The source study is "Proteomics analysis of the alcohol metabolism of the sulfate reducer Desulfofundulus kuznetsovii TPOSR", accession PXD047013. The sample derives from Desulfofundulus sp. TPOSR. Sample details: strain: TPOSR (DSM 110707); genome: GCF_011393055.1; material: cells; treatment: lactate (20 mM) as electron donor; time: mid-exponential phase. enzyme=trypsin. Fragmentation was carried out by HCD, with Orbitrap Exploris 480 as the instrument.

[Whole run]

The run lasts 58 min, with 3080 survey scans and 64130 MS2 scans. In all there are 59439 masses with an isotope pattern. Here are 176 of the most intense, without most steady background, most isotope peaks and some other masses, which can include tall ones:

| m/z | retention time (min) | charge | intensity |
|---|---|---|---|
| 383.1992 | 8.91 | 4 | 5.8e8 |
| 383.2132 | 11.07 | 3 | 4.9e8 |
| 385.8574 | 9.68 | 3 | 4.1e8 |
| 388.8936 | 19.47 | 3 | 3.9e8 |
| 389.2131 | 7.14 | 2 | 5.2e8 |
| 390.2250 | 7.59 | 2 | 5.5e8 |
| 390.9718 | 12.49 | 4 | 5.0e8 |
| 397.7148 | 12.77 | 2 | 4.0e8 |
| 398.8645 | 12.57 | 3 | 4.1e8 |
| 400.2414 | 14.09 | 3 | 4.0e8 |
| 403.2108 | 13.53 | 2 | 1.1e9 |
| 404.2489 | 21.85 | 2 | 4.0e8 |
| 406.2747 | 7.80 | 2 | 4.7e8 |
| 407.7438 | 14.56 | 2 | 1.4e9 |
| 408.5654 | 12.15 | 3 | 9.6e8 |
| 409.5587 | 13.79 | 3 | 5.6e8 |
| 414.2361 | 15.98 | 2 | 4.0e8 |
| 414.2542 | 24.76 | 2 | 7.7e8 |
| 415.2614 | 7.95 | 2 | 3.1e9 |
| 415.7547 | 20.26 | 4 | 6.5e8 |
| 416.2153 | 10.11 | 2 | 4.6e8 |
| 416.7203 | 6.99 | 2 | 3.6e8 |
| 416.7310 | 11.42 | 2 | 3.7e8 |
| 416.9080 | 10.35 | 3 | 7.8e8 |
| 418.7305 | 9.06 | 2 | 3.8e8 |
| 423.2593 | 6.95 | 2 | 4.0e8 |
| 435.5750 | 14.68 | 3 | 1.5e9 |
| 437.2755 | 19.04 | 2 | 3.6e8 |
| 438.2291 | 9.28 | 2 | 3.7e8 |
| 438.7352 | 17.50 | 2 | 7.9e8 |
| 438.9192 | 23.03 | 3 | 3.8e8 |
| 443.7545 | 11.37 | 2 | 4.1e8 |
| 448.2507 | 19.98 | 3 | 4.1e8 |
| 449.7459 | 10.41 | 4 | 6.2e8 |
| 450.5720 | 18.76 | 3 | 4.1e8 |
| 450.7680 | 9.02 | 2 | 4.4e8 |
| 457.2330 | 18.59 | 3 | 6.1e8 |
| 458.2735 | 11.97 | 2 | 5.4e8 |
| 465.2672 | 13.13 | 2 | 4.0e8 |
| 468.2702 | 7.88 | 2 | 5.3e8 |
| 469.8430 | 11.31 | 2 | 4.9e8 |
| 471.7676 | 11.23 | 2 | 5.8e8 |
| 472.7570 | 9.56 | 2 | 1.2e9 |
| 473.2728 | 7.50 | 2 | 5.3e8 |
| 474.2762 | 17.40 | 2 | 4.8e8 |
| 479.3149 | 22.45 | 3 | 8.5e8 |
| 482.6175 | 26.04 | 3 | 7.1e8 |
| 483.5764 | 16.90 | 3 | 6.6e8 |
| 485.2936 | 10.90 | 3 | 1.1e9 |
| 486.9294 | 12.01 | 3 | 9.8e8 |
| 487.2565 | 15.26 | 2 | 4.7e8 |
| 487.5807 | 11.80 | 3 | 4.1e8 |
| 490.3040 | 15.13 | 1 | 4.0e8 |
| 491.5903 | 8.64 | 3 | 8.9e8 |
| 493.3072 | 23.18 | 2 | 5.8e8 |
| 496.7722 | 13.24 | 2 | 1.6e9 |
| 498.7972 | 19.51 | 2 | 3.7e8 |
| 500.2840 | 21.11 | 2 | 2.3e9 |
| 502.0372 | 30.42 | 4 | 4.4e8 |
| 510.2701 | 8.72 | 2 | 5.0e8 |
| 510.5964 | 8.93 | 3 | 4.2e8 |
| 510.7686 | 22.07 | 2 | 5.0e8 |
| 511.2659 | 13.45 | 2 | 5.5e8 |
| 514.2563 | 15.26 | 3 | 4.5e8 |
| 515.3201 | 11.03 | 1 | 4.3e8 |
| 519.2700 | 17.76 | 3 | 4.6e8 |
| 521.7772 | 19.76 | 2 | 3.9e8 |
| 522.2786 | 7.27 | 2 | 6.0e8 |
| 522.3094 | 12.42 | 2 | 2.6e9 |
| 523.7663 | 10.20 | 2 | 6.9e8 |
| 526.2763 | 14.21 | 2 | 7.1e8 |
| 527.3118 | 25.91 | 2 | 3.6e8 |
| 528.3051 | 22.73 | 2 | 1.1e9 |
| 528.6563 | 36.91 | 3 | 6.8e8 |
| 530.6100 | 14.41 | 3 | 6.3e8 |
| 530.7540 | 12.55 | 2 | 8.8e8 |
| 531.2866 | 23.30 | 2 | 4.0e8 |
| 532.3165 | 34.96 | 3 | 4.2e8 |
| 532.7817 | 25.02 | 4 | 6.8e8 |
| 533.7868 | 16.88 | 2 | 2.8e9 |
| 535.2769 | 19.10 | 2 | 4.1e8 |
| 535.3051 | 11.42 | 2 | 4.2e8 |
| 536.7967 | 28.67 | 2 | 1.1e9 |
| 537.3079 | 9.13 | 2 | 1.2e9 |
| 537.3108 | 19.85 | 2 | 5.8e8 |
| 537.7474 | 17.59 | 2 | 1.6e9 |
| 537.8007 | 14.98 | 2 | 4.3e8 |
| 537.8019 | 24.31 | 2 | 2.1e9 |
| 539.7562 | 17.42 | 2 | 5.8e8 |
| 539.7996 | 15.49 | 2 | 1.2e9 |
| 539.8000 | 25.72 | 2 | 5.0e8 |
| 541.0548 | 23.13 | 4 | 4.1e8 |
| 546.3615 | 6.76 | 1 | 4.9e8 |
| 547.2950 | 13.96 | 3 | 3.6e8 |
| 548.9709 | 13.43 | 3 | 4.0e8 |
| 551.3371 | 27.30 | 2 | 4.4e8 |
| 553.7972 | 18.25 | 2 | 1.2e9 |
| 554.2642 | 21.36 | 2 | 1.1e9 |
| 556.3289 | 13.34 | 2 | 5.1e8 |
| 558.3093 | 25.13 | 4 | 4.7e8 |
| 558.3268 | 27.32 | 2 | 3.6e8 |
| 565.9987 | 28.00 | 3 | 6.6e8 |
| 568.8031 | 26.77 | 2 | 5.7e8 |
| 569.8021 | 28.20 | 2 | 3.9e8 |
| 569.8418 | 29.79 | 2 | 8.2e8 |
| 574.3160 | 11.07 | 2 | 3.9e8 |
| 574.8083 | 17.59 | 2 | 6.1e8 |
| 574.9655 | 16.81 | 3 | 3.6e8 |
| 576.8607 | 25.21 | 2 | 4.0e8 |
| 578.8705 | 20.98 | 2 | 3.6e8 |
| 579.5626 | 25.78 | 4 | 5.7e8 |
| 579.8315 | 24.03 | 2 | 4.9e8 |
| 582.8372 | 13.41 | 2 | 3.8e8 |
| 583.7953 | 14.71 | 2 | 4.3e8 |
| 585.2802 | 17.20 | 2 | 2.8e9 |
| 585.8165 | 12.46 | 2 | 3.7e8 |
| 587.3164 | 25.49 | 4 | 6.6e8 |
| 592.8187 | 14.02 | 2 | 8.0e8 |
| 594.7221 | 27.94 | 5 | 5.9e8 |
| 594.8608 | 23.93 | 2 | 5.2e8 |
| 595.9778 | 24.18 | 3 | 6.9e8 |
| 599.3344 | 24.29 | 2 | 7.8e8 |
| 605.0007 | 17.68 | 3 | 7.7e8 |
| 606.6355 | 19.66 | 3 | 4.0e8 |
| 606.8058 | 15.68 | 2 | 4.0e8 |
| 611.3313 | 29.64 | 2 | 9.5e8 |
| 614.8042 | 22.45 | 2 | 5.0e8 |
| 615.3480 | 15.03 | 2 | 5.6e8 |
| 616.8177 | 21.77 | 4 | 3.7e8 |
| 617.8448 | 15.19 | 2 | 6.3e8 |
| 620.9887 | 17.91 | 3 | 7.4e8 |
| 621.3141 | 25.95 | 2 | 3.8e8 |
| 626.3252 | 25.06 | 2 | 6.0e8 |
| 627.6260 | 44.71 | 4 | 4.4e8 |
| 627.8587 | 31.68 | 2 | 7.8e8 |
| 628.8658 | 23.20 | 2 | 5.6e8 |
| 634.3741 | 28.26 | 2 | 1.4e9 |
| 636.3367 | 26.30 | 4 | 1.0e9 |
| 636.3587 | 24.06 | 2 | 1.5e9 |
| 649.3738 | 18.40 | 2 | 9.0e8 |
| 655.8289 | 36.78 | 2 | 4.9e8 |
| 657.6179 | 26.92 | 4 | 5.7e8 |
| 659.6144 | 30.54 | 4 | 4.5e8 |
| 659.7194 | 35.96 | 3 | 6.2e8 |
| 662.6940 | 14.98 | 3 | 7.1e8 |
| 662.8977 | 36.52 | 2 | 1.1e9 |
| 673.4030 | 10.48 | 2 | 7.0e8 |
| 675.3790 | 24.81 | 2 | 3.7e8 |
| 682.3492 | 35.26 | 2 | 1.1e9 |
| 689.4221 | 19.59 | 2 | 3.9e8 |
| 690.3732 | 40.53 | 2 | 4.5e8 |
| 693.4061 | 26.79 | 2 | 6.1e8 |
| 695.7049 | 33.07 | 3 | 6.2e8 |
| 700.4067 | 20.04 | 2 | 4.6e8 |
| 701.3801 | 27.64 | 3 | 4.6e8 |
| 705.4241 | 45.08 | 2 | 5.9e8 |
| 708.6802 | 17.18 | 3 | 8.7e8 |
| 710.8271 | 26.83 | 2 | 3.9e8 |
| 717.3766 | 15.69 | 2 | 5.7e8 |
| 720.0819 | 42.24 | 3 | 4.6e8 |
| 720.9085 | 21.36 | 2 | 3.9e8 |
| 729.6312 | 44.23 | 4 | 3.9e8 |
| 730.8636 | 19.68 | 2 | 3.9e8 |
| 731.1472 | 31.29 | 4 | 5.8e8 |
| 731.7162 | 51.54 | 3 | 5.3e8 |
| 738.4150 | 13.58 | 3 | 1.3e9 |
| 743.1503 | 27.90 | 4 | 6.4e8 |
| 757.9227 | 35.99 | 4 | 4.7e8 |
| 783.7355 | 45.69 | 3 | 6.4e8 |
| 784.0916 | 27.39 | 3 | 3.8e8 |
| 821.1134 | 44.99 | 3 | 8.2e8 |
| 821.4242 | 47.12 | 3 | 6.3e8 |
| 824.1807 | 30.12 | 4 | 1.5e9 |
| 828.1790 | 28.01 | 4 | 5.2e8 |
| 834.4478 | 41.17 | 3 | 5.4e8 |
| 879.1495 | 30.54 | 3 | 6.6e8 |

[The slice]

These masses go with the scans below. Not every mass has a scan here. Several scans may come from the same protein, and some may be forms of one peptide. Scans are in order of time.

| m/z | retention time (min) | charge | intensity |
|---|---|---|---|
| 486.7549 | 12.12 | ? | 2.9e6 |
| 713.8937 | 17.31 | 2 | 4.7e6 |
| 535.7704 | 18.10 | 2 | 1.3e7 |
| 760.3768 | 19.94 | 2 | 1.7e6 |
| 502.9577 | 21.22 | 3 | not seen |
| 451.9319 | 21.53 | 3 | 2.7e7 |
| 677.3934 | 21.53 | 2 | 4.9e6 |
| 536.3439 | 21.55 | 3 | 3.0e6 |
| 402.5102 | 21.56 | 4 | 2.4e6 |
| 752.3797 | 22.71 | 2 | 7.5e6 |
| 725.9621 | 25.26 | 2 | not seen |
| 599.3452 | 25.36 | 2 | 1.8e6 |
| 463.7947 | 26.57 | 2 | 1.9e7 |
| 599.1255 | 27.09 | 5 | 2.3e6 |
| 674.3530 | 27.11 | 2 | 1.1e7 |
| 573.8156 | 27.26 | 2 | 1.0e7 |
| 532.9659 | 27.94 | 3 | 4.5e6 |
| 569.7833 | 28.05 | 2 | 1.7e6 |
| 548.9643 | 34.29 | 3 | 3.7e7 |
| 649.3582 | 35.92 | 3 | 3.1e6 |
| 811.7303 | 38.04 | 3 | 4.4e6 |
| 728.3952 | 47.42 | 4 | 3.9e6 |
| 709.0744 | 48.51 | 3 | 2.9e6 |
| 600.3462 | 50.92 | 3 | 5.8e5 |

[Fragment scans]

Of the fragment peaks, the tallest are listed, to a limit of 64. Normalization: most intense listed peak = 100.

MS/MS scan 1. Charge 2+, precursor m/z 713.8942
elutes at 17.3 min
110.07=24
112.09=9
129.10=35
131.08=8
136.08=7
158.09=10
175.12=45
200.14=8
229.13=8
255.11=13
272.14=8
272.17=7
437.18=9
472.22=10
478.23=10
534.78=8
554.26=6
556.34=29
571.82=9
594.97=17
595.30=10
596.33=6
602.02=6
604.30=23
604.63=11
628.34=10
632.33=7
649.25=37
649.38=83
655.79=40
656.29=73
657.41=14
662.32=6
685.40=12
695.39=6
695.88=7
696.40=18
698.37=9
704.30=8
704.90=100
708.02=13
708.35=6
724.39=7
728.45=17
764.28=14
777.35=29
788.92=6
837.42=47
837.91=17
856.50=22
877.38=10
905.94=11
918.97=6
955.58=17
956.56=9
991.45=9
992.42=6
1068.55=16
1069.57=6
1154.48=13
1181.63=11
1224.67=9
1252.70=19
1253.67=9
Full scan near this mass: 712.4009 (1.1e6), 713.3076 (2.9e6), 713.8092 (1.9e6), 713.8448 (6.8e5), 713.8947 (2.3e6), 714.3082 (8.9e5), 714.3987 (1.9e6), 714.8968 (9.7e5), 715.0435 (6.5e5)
Identified fragments:
649.38: y12++
175.12: y1+
556.34: y10++
856.50: y8+
955.58: y9+
728.45: y7+
1068.55: b10+
657.41: y6+
1181.63: b11+
478.23: b9++
158.09: y1-NH3+
472.22: b4+
112.09: immonium R-NH3
534.78: b10++
229.13: y2-NH3+
554.26: b5-NH3+
Rank 1: EGERVQAGQLLAR 99%

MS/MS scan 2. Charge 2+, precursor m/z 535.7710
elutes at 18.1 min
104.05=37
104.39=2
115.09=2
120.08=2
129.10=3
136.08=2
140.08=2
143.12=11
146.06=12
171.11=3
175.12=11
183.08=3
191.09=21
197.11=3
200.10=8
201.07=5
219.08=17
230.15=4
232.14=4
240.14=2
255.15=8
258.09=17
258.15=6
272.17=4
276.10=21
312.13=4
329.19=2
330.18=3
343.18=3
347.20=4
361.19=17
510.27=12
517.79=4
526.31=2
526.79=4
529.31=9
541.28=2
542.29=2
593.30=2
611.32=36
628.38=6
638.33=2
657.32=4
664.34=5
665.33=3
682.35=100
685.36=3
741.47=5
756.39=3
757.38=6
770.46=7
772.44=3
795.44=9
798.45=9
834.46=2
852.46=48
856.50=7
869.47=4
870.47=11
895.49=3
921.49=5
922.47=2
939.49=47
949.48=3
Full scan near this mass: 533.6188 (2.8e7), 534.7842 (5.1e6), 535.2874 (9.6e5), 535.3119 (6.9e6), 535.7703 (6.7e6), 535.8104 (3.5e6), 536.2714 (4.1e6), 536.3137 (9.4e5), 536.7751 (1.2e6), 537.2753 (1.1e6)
Identified fragments:
682.35: y6+
852.46: y8+
939.49: y9+
104.05: immonium M
611.32: y5+
191.09: a2+
276.10: b3+
219.08: b2+
258.09: b3-H2O+
510.27: y4+
175.12: y1+
143.12: int. GI-CO
795.44: y7+
258.15: int. SGI
201.07: b2-H2O+
921.49: y9-H2O+
664.34: y6-H2O+
347.20: y3+
665.33: y6-NH3+
171.11: int. GI
330.18: y3-NH3+
834.46: y8-H2O+
329.19: int. SGIA
136.08: immonium Y
922.47: y9-NH3+
593.30: y5-H2O+
Rank 1: MSGIATYTAR 99%
Another precursor seems to contribute: GRDLVSGLPR (2+, m/z 535.31): y2+ 272.17, y5+ 529.31, y6+ 628.38, b7+ 685.36, y7+ 741.47, b8+ 798.45

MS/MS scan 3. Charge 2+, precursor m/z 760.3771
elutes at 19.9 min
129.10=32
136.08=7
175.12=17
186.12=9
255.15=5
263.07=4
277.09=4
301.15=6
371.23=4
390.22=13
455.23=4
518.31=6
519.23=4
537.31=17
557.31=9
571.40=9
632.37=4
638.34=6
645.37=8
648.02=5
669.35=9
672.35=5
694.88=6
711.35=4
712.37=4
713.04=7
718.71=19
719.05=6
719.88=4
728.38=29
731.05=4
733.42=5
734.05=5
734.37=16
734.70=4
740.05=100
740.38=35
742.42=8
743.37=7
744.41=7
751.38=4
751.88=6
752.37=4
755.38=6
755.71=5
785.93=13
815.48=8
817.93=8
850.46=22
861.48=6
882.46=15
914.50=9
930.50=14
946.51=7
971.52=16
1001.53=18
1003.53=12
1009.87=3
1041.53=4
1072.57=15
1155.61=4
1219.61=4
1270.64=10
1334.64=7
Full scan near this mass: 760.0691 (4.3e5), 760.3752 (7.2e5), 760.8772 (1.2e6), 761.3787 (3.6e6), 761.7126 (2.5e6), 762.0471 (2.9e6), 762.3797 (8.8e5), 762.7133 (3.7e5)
Identified fragments:
728.38: p-CH4SO++
1001.53: y9+
175.12: y1+
1072.57: y10+
930.50: y8+
1270.64: y12-CH4SO+
571.40: y5+
186.12: b2+
815.48: y7+
1334.64: y12+
301.15: b3+
751.88: p-H2O++ isotope
455.23: b5-CH4SO+
1155.61: y11-CH4SO+
1219.61: y11+
751.38: p-H2O++
519.23: b5+
Rank 1: GKDM[Oxidation]AADEDLALVR 99%

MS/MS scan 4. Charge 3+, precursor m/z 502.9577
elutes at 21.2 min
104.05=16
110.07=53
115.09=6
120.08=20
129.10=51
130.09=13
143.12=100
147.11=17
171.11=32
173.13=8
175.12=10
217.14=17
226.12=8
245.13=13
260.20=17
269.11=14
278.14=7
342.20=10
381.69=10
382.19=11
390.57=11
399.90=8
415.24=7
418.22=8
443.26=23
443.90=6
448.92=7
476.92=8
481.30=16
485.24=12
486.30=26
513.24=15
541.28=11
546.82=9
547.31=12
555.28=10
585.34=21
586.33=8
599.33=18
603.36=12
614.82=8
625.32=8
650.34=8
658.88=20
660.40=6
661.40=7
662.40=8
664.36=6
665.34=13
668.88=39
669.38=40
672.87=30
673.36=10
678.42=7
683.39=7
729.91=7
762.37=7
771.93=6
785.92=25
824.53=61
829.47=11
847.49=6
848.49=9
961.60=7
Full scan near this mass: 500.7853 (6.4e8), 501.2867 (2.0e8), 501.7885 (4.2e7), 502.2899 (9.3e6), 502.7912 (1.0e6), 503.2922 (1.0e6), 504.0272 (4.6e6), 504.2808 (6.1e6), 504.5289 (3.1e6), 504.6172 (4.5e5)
Identified fragments:
143.12: a2+
824.53: y7+
110.07: immonium H
129.10: y1-H2O+
669.38: y11++ isotope
668.88: y11++
171.11: b2+
486.30: y4+
147.11: y1+
217.14: int. ML-CO
260.20: y2+
481.30: y8++
104.05: immonium M
513.24: int. MLMH
269.11: int. MH
245.13: int. ML
130.09: y1-NH3+
603.36: y10++
382.19: int. LMH
381.69: b7-H2O++
546.82: y9++
961.60: y8+
762.37: b7-H2O+
415.24: b4+
678.42: int. PIKPEL
Rank 1: AVMLMHPIKPELK 99%

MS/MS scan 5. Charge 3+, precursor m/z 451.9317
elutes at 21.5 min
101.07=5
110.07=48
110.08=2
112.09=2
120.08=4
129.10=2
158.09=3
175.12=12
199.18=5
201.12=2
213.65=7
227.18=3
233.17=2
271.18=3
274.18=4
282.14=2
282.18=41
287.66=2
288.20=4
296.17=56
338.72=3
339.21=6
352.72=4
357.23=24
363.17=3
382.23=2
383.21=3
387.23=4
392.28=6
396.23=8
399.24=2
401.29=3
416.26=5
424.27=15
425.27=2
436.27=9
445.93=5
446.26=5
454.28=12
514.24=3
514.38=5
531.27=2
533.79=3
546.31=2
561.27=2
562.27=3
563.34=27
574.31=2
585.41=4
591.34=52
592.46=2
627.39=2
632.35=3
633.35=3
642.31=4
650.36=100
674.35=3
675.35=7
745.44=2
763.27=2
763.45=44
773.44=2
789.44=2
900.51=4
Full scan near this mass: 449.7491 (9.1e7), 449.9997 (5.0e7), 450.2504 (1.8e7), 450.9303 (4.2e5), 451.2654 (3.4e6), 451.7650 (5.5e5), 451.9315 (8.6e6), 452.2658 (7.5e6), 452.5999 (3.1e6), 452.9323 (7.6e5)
Identified fragments:
650.36: y5+
296.17: b5++
591.34: b5+
110.07: immonium H
763.45: y6+
357.23: b3+
454.28: b4+
175.12: y1+
436.27: b4-H2O+
396.23: b7++
339.21: b3-H2O+
446.26: p-NH3+++
416.26: y3+
445.93: p-H2O+++
101.07: immonium Q
120.08: immonium F
387.23: b7-H2O++
352.72: b6++
900.51: y7+
288.20: y2+
363.17: int. SFQ
632.35: y5-H2O+
271.18: y2-NH3+
533.79: b9++
158.09: y1-NH3+
574.31: b5-NH3+
745.44: y6-H2O+
287.66: b5-NH3++
399.24: y3-NH3+
112.09: immonium R-NH3
201.12: int. LS
382.23: y6++
Rank 1: RLSPHISFQIR 99%

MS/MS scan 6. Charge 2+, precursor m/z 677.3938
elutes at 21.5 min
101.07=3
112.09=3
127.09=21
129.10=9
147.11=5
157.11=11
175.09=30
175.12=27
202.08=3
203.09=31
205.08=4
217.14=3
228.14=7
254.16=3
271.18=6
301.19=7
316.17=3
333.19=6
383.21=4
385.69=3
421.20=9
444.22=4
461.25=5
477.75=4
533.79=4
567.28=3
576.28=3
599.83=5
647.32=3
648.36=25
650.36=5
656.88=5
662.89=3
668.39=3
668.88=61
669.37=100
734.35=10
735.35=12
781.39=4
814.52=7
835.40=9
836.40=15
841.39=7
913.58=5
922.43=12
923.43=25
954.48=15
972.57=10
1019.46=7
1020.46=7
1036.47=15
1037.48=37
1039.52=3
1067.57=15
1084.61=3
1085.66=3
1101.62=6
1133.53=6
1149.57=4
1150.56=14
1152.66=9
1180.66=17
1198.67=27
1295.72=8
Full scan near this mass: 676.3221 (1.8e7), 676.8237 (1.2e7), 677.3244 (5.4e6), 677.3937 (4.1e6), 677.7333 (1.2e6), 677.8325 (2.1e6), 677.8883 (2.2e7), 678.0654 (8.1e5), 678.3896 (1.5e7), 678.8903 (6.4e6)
The same neutral mass as scan 5, in a different charge state and at about the same time. Recurring here: scan 5's b9++, y1+ and y5+.
Identified fragments:
668.88: p-NH3++
175.12: y1+
1180.66: y10-NH3+
1067.57: y9-NH3+
157.11: y1-H2O+
271.18: y2-NH3+
461.25: b8-NH3++
650.36: y5+
533.79: b9++
112.09: immonium R-NH3
101.07: immonium Q
1084.61: y9+
668.39: p-H2O++
Rank 1: RLSPHISFQIR 90%
Another precursor seems to contribute: AMINSTSADQWK (2+, m/z 676.32): y1+ 147.11, b2+ 203.09, b3+ 316.17, y2+ 333.19, y5+ 647.32, y6+ 734.35, y7+ 835.40, y8+ 922.43, y9+ 1036.47

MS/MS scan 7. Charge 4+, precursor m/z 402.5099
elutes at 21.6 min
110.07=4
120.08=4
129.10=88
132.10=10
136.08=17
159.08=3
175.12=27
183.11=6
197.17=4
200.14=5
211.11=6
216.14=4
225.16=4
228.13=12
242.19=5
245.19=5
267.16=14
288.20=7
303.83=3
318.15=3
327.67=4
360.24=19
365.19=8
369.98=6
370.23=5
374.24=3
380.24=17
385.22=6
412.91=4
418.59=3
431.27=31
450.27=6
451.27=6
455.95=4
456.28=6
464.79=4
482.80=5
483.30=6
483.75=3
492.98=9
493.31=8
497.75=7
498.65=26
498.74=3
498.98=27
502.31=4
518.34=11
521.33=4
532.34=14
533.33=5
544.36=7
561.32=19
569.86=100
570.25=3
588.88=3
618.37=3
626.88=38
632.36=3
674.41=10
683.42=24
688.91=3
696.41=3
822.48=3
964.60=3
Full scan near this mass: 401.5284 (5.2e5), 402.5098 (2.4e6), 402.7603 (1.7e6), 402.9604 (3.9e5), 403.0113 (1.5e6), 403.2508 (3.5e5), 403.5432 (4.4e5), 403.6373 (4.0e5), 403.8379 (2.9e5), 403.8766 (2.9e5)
Identified fragments:
569.86: y10++
626.88: y11++
431.27: y4+
498.98: y13+++ isotope
175.12: y1+
498.65: y13+++
683.42: y12++
360.24: y3+
380.24: y10+++
532.34: b9++
228.13: int. LN
544.36: y5+
385.22: int. REV
456.28: y12+++ isotope
242.19: b2+
200.14: int. LN-CO
482.80: b8++
464.79: y8++
521.33: y9++
216.14: y4++
225.16: b2-NH3+
455.95: y12+++
618.37: y11-NH3++
964.60: b8+
374.24: y13++++
588.88: b10++
Rank 1: LKLNPIREVLAGKR 99%

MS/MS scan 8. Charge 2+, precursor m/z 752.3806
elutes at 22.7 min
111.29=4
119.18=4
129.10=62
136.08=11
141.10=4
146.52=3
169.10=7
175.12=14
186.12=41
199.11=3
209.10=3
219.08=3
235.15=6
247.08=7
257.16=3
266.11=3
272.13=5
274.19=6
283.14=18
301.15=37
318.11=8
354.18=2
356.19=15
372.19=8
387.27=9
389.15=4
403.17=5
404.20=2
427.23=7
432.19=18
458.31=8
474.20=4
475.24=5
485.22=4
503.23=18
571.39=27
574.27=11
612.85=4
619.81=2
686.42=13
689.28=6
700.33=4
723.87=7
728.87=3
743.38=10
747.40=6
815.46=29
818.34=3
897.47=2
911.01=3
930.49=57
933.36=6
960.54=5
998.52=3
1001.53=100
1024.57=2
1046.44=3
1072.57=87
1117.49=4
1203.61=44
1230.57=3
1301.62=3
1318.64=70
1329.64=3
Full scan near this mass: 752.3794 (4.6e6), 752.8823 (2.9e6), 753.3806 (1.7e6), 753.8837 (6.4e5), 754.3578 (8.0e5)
Relative to scan 3, this peptide measures about 15.99 Da lighter. Shared peaks include that scan's b2+, b3+, y1+, y5+, y7+, y8+, y9+ and y10+. Shifted by that mass: scan 3's b5+ to 503.23, y11+ to 1203.61, y12+ to 1318.64.
Identified fragments:
1001.53: y9+
1072.57: y10+
1318.64: y12+
930.49: y8+
1203.61: y11+
186.12: b2+
301.15: b3+
815.46: y7+
571.39: y5+
432.19: b4+
503.23: b5+
283.14: b3-H2O+
175.12: y1+
686.42: y6+
574.27: b6+
743.38: p-H2O++
387.27: y3+
458.31: y4+
318.11: int. DMA
169.10: b2-NH3+
247.08: int. DM
723.87: y13++
933.36: b9+
274.19: y2+
475.24: a5+
389.15: int. DMAA
485.22: b5-H2O+
1117.49: b11+
1329.64: b13+
219.08: int. DM-CO
257.16: y2-NH3+
1046.44: b10+
818.34: b8+
1230.57: b12+
404.20: a4+
Rank 1: GKDMAADEDLALVR 99%

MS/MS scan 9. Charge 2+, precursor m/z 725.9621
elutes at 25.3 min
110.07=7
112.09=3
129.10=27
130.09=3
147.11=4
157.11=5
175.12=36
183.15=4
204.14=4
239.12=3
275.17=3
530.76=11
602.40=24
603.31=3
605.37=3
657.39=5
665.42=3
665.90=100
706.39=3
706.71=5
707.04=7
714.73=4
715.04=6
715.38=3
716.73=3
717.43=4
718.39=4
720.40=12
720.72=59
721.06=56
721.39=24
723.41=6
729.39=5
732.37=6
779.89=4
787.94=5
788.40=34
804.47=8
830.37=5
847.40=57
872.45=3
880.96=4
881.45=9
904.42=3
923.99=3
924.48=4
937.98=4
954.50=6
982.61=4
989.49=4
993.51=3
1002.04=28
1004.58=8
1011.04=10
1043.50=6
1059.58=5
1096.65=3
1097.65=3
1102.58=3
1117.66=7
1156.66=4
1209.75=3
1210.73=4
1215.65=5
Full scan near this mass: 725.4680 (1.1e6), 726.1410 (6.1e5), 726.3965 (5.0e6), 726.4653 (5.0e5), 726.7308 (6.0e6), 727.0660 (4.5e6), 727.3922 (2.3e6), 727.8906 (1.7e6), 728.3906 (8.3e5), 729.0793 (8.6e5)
Compared with scan 7, this peptide measures about 156.10 Da lighter. Shifted by that mass, divided by the ion's charge: that scan's y3+ to 204.14 (y2+ here), y4+ to 275.17 (y3+ here), y12++ to 605.37 (y11++ here).
Identified fragments:
129.10: y1-H2O+
147.11: y1+
982.61: y9+
204.14: y2+
275.17: y3+
1097.65: y10+ isotope
1096.65: y10+
112.09: immonium R-NH3
130.09: y1-NH3+
605.37: y11++
Rank 1: LKLNPIREVLAGK 90%
Another precursor seems to contribute: RIFGEEDGRISLSDVSIKR (3+, m/z 726.40): y1+ 175.12, y5+ 602.40, y6+ 717.43, b6+ 732.37, y7+ 804.47, b7+ 847.40, b8+ 904.42, y9+ 1004.58, y10+ 1117.66

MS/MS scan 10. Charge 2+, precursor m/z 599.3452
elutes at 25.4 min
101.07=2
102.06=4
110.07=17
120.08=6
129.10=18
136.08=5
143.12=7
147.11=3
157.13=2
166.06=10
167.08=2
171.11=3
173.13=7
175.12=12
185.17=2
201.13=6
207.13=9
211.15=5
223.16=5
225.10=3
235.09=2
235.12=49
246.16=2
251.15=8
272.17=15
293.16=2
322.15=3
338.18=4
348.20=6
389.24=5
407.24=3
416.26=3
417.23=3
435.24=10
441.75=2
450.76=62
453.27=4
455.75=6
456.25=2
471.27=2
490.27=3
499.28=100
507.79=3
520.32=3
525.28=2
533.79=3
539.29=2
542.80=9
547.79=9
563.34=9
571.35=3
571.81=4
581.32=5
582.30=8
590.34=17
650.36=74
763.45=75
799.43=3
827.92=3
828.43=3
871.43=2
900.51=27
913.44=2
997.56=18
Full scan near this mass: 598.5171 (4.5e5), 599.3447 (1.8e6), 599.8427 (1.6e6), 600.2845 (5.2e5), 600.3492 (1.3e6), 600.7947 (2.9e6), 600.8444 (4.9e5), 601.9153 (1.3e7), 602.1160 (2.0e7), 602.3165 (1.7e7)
Relative to scan 5, this peptide measures about 156.10 Da lighter. The peaks in common include that scan's y1+, y3+, y5+, y6+ and y7+. Shifted by that mass: that scan's b3+ to 201.13 (b2+ here), b5+ to 435.24 (b4+ here).
Identified fragments:
499.28: y8++
763.45: y6+
650.36: y5+
450.76: y7++
235.12: int. PH
900.51: y7+
997.56: y8+
590.34: p-H2O++
110.07: immonium H
175.12: y1+
435.24: b4+
207.13: int. PH-CO
542.80: y9++
563.34: y4+
251.15: int. HI
173.13: a2+
201.13: b2+
120.08: immonium F
348.20: int. PHI
223.16: int. HI-CO
338.18: int. HIS
417.23: b4-H2O+
490.27: y8-H2O++
322.15: int. SPH
416.26: y3+
101.07: immonium Q
441.75: y7-H2O++
Rank 1: LSPHISFQIR 99%

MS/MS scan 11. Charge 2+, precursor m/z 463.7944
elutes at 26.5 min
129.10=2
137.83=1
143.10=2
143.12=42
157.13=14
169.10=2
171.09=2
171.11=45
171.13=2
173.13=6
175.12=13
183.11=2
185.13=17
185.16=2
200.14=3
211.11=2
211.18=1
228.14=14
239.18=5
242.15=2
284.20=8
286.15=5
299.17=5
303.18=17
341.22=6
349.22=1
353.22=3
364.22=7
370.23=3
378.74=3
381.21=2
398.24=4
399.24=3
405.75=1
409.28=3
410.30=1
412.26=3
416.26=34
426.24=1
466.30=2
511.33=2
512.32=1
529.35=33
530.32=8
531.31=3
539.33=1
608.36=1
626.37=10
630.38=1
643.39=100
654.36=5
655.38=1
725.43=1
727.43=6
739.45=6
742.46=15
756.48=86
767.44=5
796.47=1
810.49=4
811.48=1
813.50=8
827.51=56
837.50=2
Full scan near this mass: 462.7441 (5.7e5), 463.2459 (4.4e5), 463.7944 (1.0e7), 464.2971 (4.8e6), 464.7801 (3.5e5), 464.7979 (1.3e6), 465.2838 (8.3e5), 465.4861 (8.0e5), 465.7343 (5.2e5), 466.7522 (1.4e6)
Identified fragments:
643.39: y5+
756.48: y6+
827.51: y7+
171.11: b2+
143.12: a2+
416.26: y3+
529.35: y4+
303.18: y2+
185.13: int. AL
157.13: int. AL-CO
228.14: int. LN
175.12: y1+
626.37: y5-NH3+
284.20: b3+
739.45: y6-NH3+
341.22: int. LNL
299.17: int. ALN
286.15: y2-NH3+
398.24: b4+
810.49: y7-NH3+
370.23: y6-NH3++
378.74: y6++
399.24: y3-NH3+
200.14: int. LN-CO
412.26: int. ALNL
511.33: b5+
381.21: b4-NH3+
242.15: int. LQ
512.32: y4-NH3+
Rank 1: VALNLLQR 99%

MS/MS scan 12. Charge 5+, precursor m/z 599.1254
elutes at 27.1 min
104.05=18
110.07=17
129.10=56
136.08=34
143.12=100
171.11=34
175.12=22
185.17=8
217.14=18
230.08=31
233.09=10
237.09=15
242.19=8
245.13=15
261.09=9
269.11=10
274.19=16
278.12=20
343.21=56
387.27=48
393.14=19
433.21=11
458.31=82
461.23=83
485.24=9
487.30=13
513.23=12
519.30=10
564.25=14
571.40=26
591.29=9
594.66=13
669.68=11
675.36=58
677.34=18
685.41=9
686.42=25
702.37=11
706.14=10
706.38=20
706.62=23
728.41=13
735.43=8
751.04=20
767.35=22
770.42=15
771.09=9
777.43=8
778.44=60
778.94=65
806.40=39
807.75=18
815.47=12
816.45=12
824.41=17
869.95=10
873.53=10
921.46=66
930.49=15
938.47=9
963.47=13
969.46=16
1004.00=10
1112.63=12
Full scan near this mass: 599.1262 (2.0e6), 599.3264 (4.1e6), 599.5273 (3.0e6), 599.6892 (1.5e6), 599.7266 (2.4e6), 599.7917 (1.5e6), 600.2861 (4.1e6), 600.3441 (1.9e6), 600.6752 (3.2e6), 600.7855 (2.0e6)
Compared with scan 8, the neutral mass is about 1487.84 Da heavier. The peaks in common include that scan's y1+, y2+, y3+, y4+, y5+, y6+, y7+ and y8+.
Identified fragments:
143.12: a2+
458.31: y4+
387.27: y3+
171.11: b2+
571.40: y5+
686.42: y6+
175.12: y1+
807.75: b22+++
104.05: immonium M
110.07: immonium H
274.19: y2+
930.49: y8+
770.42: y21+++
815.47: y7+
513.23: int. MLMH
Rank 1: AVMLMHPIKPELKGKDMAADEDLALVR 90%
Another precursor seems to contribute: DNYMGMVAAAR (2+, m/z 599.77): b2+ 230.08, b3+ 393.14, y5+ 487.30, y7+ 675.36, y8+ 806.40, y9+ 969.46

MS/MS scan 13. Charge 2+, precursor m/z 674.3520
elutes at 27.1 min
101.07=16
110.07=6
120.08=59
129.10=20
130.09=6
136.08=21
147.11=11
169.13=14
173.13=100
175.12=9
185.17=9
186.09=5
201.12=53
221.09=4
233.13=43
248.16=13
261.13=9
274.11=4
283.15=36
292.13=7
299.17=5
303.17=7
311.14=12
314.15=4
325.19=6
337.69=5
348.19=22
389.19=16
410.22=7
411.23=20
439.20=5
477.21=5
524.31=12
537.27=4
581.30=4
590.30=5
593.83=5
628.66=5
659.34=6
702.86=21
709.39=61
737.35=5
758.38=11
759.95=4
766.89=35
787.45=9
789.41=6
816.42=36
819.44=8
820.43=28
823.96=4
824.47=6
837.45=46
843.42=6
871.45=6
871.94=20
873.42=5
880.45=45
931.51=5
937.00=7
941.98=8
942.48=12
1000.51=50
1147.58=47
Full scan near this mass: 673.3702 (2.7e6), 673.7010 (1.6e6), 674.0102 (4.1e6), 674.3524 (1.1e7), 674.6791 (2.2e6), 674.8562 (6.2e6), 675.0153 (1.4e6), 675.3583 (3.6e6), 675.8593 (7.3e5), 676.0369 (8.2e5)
Identified fragments:
173.13: a2+
709.39: y6+
120.08: immonium F
201.12: b2+
1000.51: y8+
1147.58: y9+
837.45: y7+
283.15: int. FY-CO
820.43: y7-NH3+
348.19: b3+
136.08: immonium Y
411.23: y3+
129.10: y1-H2O+
101.07: immonium Q
248.16: y2+
311.14: int. FY
524.31: y4+
147.11: y1+
819.44: y7-H2O+
292.13: int. YQ
130.09: y1-NH3+
477.21: int. YQGQ
439.20: int. FYQ
186.09: int. QG
299.17: int. GQI
314.15: int. QGQ
Rank 1: SIFYQGQIYTK 99%

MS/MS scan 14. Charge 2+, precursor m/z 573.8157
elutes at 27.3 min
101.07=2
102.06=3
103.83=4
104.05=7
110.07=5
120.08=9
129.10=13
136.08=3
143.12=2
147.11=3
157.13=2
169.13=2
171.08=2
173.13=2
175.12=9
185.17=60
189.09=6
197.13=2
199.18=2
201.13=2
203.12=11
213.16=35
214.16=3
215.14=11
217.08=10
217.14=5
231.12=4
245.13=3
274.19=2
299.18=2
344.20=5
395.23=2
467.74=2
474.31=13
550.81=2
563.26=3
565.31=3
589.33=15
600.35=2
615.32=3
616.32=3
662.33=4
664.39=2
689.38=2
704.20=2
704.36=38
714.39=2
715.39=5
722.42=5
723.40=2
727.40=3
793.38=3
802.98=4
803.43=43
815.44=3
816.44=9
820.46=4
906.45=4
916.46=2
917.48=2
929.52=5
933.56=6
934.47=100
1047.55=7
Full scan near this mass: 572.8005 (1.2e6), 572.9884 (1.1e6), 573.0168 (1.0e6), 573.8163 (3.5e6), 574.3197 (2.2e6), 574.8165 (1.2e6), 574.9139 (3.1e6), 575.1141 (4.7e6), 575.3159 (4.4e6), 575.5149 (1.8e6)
Identified fragments:
934.47: y8+
185.17: a2+
803.43: y7+
704.36: y6+
213.16: b2+
589.33: y5+
474.31: y4+
203.12: int. MV-CO
175.12: y1+
104.05: immonium M
1047.55: y9+
344.20: b3+
217.14: int. IM-CO
231.12: int. MV
245.13: int. IM
565.31: p-NH3++
201.13: int. SL
916.46: y8-H2O+
274.19: y2+
173.13: int. SL-CO
Rank 1: VIMVDDSLVR 99%

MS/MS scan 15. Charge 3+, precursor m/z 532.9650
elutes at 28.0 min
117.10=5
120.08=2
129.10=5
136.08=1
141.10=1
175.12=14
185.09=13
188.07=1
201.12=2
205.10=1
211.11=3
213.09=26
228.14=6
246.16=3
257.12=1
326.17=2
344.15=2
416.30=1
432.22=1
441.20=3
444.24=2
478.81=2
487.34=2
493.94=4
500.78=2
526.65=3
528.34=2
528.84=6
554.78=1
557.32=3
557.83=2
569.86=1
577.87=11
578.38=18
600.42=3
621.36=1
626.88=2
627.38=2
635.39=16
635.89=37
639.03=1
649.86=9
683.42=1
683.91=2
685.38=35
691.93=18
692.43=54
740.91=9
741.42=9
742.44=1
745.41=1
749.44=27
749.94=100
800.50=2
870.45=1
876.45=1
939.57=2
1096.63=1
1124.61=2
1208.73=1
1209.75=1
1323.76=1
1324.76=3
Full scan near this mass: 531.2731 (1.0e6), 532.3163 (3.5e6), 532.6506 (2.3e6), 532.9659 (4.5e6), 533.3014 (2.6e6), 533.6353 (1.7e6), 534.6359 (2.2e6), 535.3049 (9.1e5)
Identified fragments:
685.38: y13++
175.12: y1+
740.91: y14-NH3++
649.86: y12++
228.14: b2+
246.16: y2+
557.32: y10++
211.11: b2-NH3+
500.78: y9++
444.24: y8++
870.45: y8-NH3+
621.36: y11++
432.22: y4+
Rank 1: VQAGQLLARVEGEAR 90%

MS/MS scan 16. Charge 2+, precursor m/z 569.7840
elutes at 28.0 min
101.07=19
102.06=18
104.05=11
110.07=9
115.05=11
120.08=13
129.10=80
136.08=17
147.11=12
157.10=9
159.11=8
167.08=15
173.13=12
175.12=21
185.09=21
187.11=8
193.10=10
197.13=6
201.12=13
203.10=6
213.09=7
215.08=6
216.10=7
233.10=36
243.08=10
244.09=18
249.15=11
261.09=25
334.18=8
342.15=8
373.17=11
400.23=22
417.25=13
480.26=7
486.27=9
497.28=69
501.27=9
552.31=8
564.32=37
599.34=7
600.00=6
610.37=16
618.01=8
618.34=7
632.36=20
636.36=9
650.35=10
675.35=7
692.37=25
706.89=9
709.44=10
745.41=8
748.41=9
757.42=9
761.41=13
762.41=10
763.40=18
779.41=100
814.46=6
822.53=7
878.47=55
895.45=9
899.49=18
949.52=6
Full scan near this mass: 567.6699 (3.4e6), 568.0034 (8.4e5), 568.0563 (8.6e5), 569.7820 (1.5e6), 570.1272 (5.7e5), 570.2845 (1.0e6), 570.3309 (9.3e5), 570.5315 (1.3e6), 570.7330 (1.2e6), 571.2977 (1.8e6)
Identified fragments:
779.41: y6+
878.47: y7+
564.32: y4+
233.10: a2+
692.37: y5+
261.09: b2+
101.07: immonium Q
102.06: a1+
417.25: y3+
120.08: immonium F
104.05: immonium M
243.08: b2-H2O+
342.15: b3-H2O+
675.35: y5-NH3+
Rank 1: EMVSQFRLE 99%

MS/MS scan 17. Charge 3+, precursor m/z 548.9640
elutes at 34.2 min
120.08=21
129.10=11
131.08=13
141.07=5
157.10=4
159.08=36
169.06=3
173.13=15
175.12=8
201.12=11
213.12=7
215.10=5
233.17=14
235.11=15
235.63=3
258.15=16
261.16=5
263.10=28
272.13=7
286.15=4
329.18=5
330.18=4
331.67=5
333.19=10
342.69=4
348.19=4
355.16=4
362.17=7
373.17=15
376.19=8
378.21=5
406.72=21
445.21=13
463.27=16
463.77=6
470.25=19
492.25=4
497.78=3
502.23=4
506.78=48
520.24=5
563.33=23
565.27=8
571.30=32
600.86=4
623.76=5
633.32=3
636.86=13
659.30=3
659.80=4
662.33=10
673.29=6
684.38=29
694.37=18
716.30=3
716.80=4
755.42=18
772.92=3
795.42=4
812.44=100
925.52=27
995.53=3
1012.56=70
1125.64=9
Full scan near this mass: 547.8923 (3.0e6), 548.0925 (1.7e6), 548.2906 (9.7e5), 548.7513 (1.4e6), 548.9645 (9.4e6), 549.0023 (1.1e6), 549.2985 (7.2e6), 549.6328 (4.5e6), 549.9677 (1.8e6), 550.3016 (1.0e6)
Identified fragments:
812.44: y8+
1012.56: y10+
506.78: y10++
159.08: b2+
571.30: y5+
684.38: y6+
263.10: int. DF
925.52: y9+
563.33: y11++
120.08: immonium F
406.72: y8++
470.25: y4+
755.42: y7+
694.37: y13++
258.15: b3+
235.11: int. DF-CO
173.13: int. IS-CO
373.17: b4+
233.17: int. FI-CO
131.08: a2+
636.86: y12++
129.10: int. GV-CO
201.12: int. IS
333.19: y3+
1125.64: y11+
175.12: y1+
376.19: int. DFI
272.13: int. GVD
362.17: int. VDF
261.16: int. FI
520.24: b5+
215.10: int. VD
141.07: b2-H2O+
329.18: int. SLGA
378.21: y7++
348.19: int. FIS
492.25: a5+
330.18: int. FIS-H2O
342.69: y6++
355.16: b4-H2O+
502.23: b5-H2O+
286.15: y5++
157.10: int. GV
497.78: y10-H2O++
995.53: y10-NH3+
235.63: y4++
633.32: b6+
Rank 1: TGVDFISLGALTHSAR 99%

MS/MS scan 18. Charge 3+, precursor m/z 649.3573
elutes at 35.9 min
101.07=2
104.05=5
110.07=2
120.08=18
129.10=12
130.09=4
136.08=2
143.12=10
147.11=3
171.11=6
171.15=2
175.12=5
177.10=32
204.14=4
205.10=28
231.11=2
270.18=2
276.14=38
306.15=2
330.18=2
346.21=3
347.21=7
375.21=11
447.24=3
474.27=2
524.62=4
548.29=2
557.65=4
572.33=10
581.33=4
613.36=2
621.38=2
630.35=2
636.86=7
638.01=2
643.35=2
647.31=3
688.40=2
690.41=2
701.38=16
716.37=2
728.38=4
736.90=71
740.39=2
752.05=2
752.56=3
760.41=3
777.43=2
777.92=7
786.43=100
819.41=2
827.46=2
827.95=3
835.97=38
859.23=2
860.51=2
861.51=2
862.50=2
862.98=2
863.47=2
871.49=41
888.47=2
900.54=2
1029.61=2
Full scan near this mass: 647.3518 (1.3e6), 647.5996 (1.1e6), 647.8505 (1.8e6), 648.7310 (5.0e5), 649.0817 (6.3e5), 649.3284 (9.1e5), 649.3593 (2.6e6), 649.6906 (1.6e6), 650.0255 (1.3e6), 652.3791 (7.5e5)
Identified fragments:
786.43: y14++
736.90: y13++
871.49: y16++
276.14: b3+
835.97: y15++
177.10: a2+
205.10: b2+
120.08: immonium F
701.38: y12++
375.21: b4+
143.12: int. AV-CO
572.33: y10++
347.21: a4+
636.86: y11++
777.92: y14-NH3++
171.11: int. AV
175.12: y1+
557.65: y15+++
728.38: y13-NH3++
581.33: y16+++
647.31: y6+
447.24: y4+
760.41: y7+
474.27: b5+
270.18: int. AVV
777.43: y14-H2O++
643.35: p-H2O+++
630.35: y17+++
Rank 1: GFAVVAEEVRKLAENSAR 99%

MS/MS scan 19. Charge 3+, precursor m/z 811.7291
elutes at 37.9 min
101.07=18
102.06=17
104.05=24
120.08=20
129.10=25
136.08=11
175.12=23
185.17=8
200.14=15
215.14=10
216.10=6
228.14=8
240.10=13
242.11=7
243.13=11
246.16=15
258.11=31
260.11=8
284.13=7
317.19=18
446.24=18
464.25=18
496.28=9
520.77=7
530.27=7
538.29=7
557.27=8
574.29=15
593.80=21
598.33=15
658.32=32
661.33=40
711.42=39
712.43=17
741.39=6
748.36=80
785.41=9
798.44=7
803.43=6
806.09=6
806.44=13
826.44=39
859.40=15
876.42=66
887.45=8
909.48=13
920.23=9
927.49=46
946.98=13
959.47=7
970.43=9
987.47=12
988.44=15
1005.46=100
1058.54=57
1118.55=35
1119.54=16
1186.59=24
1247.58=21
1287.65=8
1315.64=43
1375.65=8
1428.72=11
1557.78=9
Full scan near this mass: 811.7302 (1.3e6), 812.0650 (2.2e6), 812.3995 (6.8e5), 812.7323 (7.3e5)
Identified fragments:
1005.46: y9+
748.36: y7+
876.42: y8+
1058.54: b9+
927.49: b8+
1315.64: b11+
661.33: y6+
826.44: b7+
711.42: b6+
1118.55: y10+
658.32: b11++
258.11: int. QE
104.05: immonium M
1186.59: b10+
175.12: y1+
593.80: b10++
1247.58: y11+
101.07: immonium Q
446.24: y4+
317.19: y3+
464.25: b8++
102.06: immonium E
246.16: y2+
200.14: a2+
988.44: y9-NH3+
598.33: b5+
859.40: y8-NH3+
574.29: y5+
240.10: int. QE-H2O
909.48: b8-H2O+
243.13: int. EI
1428.72: b12+
215.14: int. EI-CO
1557.78: b13+
228.14: b2+
557.27: y5-NH3+
1375.65: y12+
260.11: int. MQ
520.77: b9-H2O++
216.10: int. QS
Rank 1: NIDRVIDTMQEIEQSSQEAAR 99%

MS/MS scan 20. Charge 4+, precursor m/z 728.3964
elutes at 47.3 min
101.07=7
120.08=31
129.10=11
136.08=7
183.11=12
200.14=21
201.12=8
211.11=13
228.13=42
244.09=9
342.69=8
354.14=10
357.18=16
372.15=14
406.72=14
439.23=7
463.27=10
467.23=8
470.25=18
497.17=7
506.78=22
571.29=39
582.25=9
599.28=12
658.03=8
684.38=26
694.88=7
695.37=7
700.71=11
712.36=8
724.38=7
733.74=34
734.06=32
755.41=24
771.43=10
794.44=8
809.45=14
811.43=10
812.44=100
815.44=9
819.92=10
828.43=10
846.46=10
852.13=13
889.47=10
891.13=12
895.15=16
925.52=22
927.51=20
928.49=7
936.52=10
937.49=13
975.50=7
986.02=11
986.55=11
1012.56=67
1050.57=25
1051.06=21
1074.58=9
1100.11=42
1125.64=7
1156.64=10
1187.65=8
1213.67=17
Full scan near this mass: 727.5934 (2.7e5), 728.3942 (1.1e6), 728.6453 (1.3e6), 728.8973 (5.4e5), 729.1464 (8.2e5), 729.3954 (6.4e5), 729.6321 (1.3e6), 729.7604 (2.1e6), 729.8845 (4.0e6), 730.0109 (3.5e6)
Relative to scan 17, this peptide measures about 1265.69 Da heavier. Shared peaks include scan 17's y6++, y7+, y8+, y8++, y9+, y10+, y10++ and y11+.
Identified fragments:
812.44: y8+
1012.56: y10+
228.13: b2+
1100.11: y21++
571.29: y5+
733.74: y21+++
120.08: immonium F
684.38: y6+
1050.57: y20++
755.41: y7+
506.78: y10++
925.52: y9+
200.14: a2+
927.51: y18-H2O++
470.25: y4+
1213.67: y23++
895.15: y25+++
357.18: b3+
809.45: y23+++
372.15: int. NEQ
406.72: y8++
852.13: y24+++
211.11: b2-NH3+
599.28: b5+
183.11: int. IS-H2O
700.71: y20+++
936.52: y18++
1156.64: y22++
819.92: b15++
354.14: int. NEQ-H2O
771.43: y22+++
811.43: b7+
463.27: y9++
244.09: int. NE
582.25: b5-NH3+
794.44: y8-H2O+
467.23: b4-H2O+
712.36: b6+
201.12: int. IS
342.69: y6++
101.07: immonium Q
439.23: int. LTHS
1125.64: y11+
Rank 1: INEQNIVEVARTGVDFISLGALTHSAR 99%

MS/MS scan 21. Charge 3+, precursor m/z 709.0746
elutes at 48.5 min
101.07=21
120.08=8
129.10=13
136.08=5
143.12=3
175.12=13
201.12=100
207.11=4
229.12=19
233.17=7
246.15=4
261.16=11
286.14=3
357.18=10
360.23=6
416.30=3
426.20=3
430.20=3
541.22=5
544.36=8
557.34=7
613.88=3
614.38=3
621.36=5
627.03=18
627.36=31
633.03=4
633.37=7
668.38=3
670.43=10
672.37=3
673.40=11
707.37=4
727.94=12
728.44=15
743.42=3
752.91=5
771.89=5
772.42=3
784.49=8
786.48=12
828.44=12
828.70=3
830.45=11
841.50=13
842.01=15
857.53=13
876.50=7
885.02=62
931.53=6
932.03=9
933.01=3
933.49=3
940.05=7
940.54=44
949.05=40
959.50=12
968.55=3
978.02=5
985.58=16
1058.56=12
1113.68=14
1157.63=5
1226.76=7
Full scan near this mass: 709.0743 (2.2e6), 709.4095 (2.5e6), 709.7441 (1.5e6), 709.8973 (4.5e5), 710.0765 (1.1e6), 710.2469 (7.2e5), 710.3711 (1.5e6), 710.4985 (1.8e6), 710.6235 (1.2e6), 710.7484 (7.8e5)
Identified fragments:
201.12: a2+
885.02: y15++
940.54: y16-NH3++
949.05: y16++
101.07: immonium Q
229.12: b2+
985.58: y8+
842.01: y14++ isotope
728.44: y12++ isotope
1113.68: y9+
841.50: y14++
175.12: y1+
857.53: y7+
786.48: y6+
727.94: y12++
673.40: y5+
670.43: y11++
357.18: b3+
784.49: y13++
544.36: y4+
633.37: y16+++ isotope
1226.76: y10+
876.50: y15-NH3++
940.05: y16-H2O++
557.34: y9++
541.22: b5-NH3+
633.03: y16+++
416.30: y3+
430.20: int. SNLD
426.20: b4-H2O+
614.38: y10++ isotope
613.88: y10++
968.55: y8-NH3+
Rank 1: DIQSNLDLLKQALEQLKR 99%

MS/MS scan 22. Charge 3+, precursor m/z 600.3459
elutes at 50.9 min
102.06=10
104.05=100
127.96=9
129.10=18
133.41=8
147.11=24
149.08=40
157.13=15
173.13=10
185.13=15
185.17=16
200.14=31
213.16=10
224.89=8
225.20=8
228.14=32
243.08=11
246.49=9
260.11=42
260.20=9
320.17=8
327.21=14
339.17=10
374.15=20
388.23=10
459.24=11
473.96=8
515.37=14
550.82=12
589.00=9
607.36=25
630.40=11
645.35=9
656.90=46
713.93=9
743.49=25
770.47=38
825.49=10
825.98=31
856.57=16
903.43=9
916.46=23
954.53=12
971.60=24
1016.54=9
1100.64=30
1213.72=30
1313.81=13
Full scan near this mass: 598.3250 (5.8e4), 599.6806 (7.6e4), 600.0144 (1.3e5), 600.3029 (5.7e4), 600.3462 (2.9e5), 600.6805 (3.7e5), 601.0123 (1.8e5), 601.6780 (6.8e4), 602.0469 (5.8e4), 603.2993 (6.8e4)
Identified fragments:
104.05: immonium M
656.90: y11++
260.11: b2+
770.47: y13++
228.14: int. NI
200.14: int. NI-CO
825.98: y14-NH3++
1100.64: y9+
1213.72: y10+
607.36: y10++
743.49: y6+
147.11: y1+
971.60: y8+
374.15: b3+
129.10: y1-H2O+
856.57: y7+
185.17: int. IV-CO
327.21: int. NIV
515.37: y4+
550.82: y9++
630.40: y5+
243.08: b2-NH3+
825.49: y14-H2O++
213.16: int. IV
102.06: immonium E
260.20: y2+
Rank 1: MQNIVLEDLIDRVLK 99%

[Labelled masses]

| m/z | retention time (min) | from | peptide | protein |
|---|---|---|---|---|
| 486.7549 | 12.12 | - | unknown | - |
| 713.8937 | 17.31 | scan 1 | EGERVQAGQLLAR | Probable nicotinate-nucleotide pyrophosphorylase [carboxylating] (A0A1M6E041) |
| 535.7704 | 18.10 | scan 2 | MSGIATYTAR | Probable nicotinate-nucleotide pyrophosphorylase [carboxylating] (A0A1M6E041) |
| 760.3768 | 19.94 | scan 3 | GKDM[Oxidation]AADEDLALVR | Methyl-accepting chemotaxis sensory transducer with Cache sensor (A0A1M6IZA0) |
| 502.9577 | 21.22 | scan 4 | AVMLMHPIKPELK | Methyl-accepting chemotaxis sensory transducer with Cache sensor (A0A1M6IZA0) |
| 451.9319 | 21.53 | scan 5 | RLSPHISFQIR | Probable nicotinate-nucleotide pyrophosphorylase [carboxylating] (A0A1M6E041) |
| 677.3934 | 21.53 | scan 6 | RLSPHISFQIR | Probable nicotinate-nucleotide pyrophosphorylase [carboxylating] (A0A1M6E041) |
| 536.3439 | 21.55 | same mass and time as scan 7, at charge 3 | LKLNPIREVLAGKR | purF |
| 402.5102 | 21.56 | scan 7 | LKLNPIREVLAGKR | purF |
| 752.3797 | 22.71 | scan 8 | GKDMAADEDLALVR | Methyl-accepting chemotaxis sensory transducer with Cache sensor (A0A1M6IZA0) |
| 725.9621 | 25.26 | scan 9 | LKLNPIREVLAGK | purF |
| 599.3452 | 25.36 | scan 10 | LSPHISFQIR | Probable nicotinate-nucleotide pyrophosphorylase [carboxylating] (A0A1M6E041) |
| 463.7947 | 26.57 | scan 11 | VALNLLQR | Probable nicotinate-nucleotide pyrophosphorylase [carboxylating] (A0A1M6E041) |
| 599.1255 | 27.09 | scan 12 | AVMLMHPIKPELKGKDMAADEDLALVR | Methyl-accepting chemotaxis sensory transducer with Cache sensor (A0A1M6IZA0) |
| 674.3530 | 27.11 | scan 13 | SIFYQGQIYTK | Methyl-accepting chemotaxis sensory transducer with Cache sensor (A0A1M6IZA0) |
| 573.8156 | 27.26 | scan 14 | VIMVDDSLVR | purF |
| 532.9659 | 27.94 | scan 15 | VQAGQLLARVEGEAR | Probable nicotinate-nucleotide pyrophosphorylase [carboxylating] (A0A1M6E041) |
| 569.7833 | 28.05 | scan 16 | EMVSQFRLE | Methyl-accepting chemotaxis sensory transducer with Cache sensor (A0A1M6IZA0) |
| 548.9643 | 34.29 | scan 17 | TGVDFISLGALTHSAR | Probable nicotinate-nucleotide pyrophosphorylase [carboxylating] (A0A1M6E041) |
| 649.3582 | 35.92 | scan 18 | GFAVVAEEVRKLAENSAR | Methyl-accepting chemotaxis sensory transducer with Cache sensor (A0A1M6IZA0) |
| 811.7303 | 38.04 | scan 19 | NIDRVIDTMQEIEQSSQEAAR | Methyl-accepting chemotaxis sensory transducer with Cache sensor (A0A1M6IZA0) |
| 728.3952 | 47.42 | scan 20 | INEQNIVEVARTGVDFISLGALTHSAR | Probable nicotinate-nucleotide pyrophosphorylase [carboxylating] (A0A1M6E041) |
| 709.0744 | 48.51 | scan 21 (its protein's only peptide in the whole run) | DIQSNLDLLKQALEQLKR | Flagellar Assembly Protein A N-terminal region domain-containing protein (A0A1M6EZ79) (rests on one peptide) |
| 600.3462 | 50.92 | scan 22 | MQNIVLEDLIDRVLK | Probable nicotinate-nucleotide pyrophosphorylase [carboxylating] (A0A1M6E041) |

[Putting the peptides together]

- Scans 1, 2, 5, 6, 10, 11, 15, 17, 20 and 22: 9 peptides of Probable nicotinate-nucleotide pyrophosphorylase [carboxylating] (SAMN02745219_01076, A0A1M6E041, Desulfofundulus thermosubterraneus). These scans cover residues 1-15, 59-69, 72-90, 98-115 and 241-267 of its 281 residues.
- Scans 3, 4, 8, 12, 13, 16, 18 and 19: 7 peptides of Methyl-accepting chemotaxis sensory transducer with Cache sensor (SAMN02745219_02457, A0A1M6IZA0, Desulfofundulus thermosubterraneus). These scans cover residues 115-152, 384-404, 450-467 and 572-580 of its 580 residues.
- Scans 7, 9 and 14: 3 peptides of Amidophosphoribosyltransferase (purF, A0A1M6IVF5, Desulfofundulus thermosubterraneus). These scans cover residues 343-366 of its 473 residues.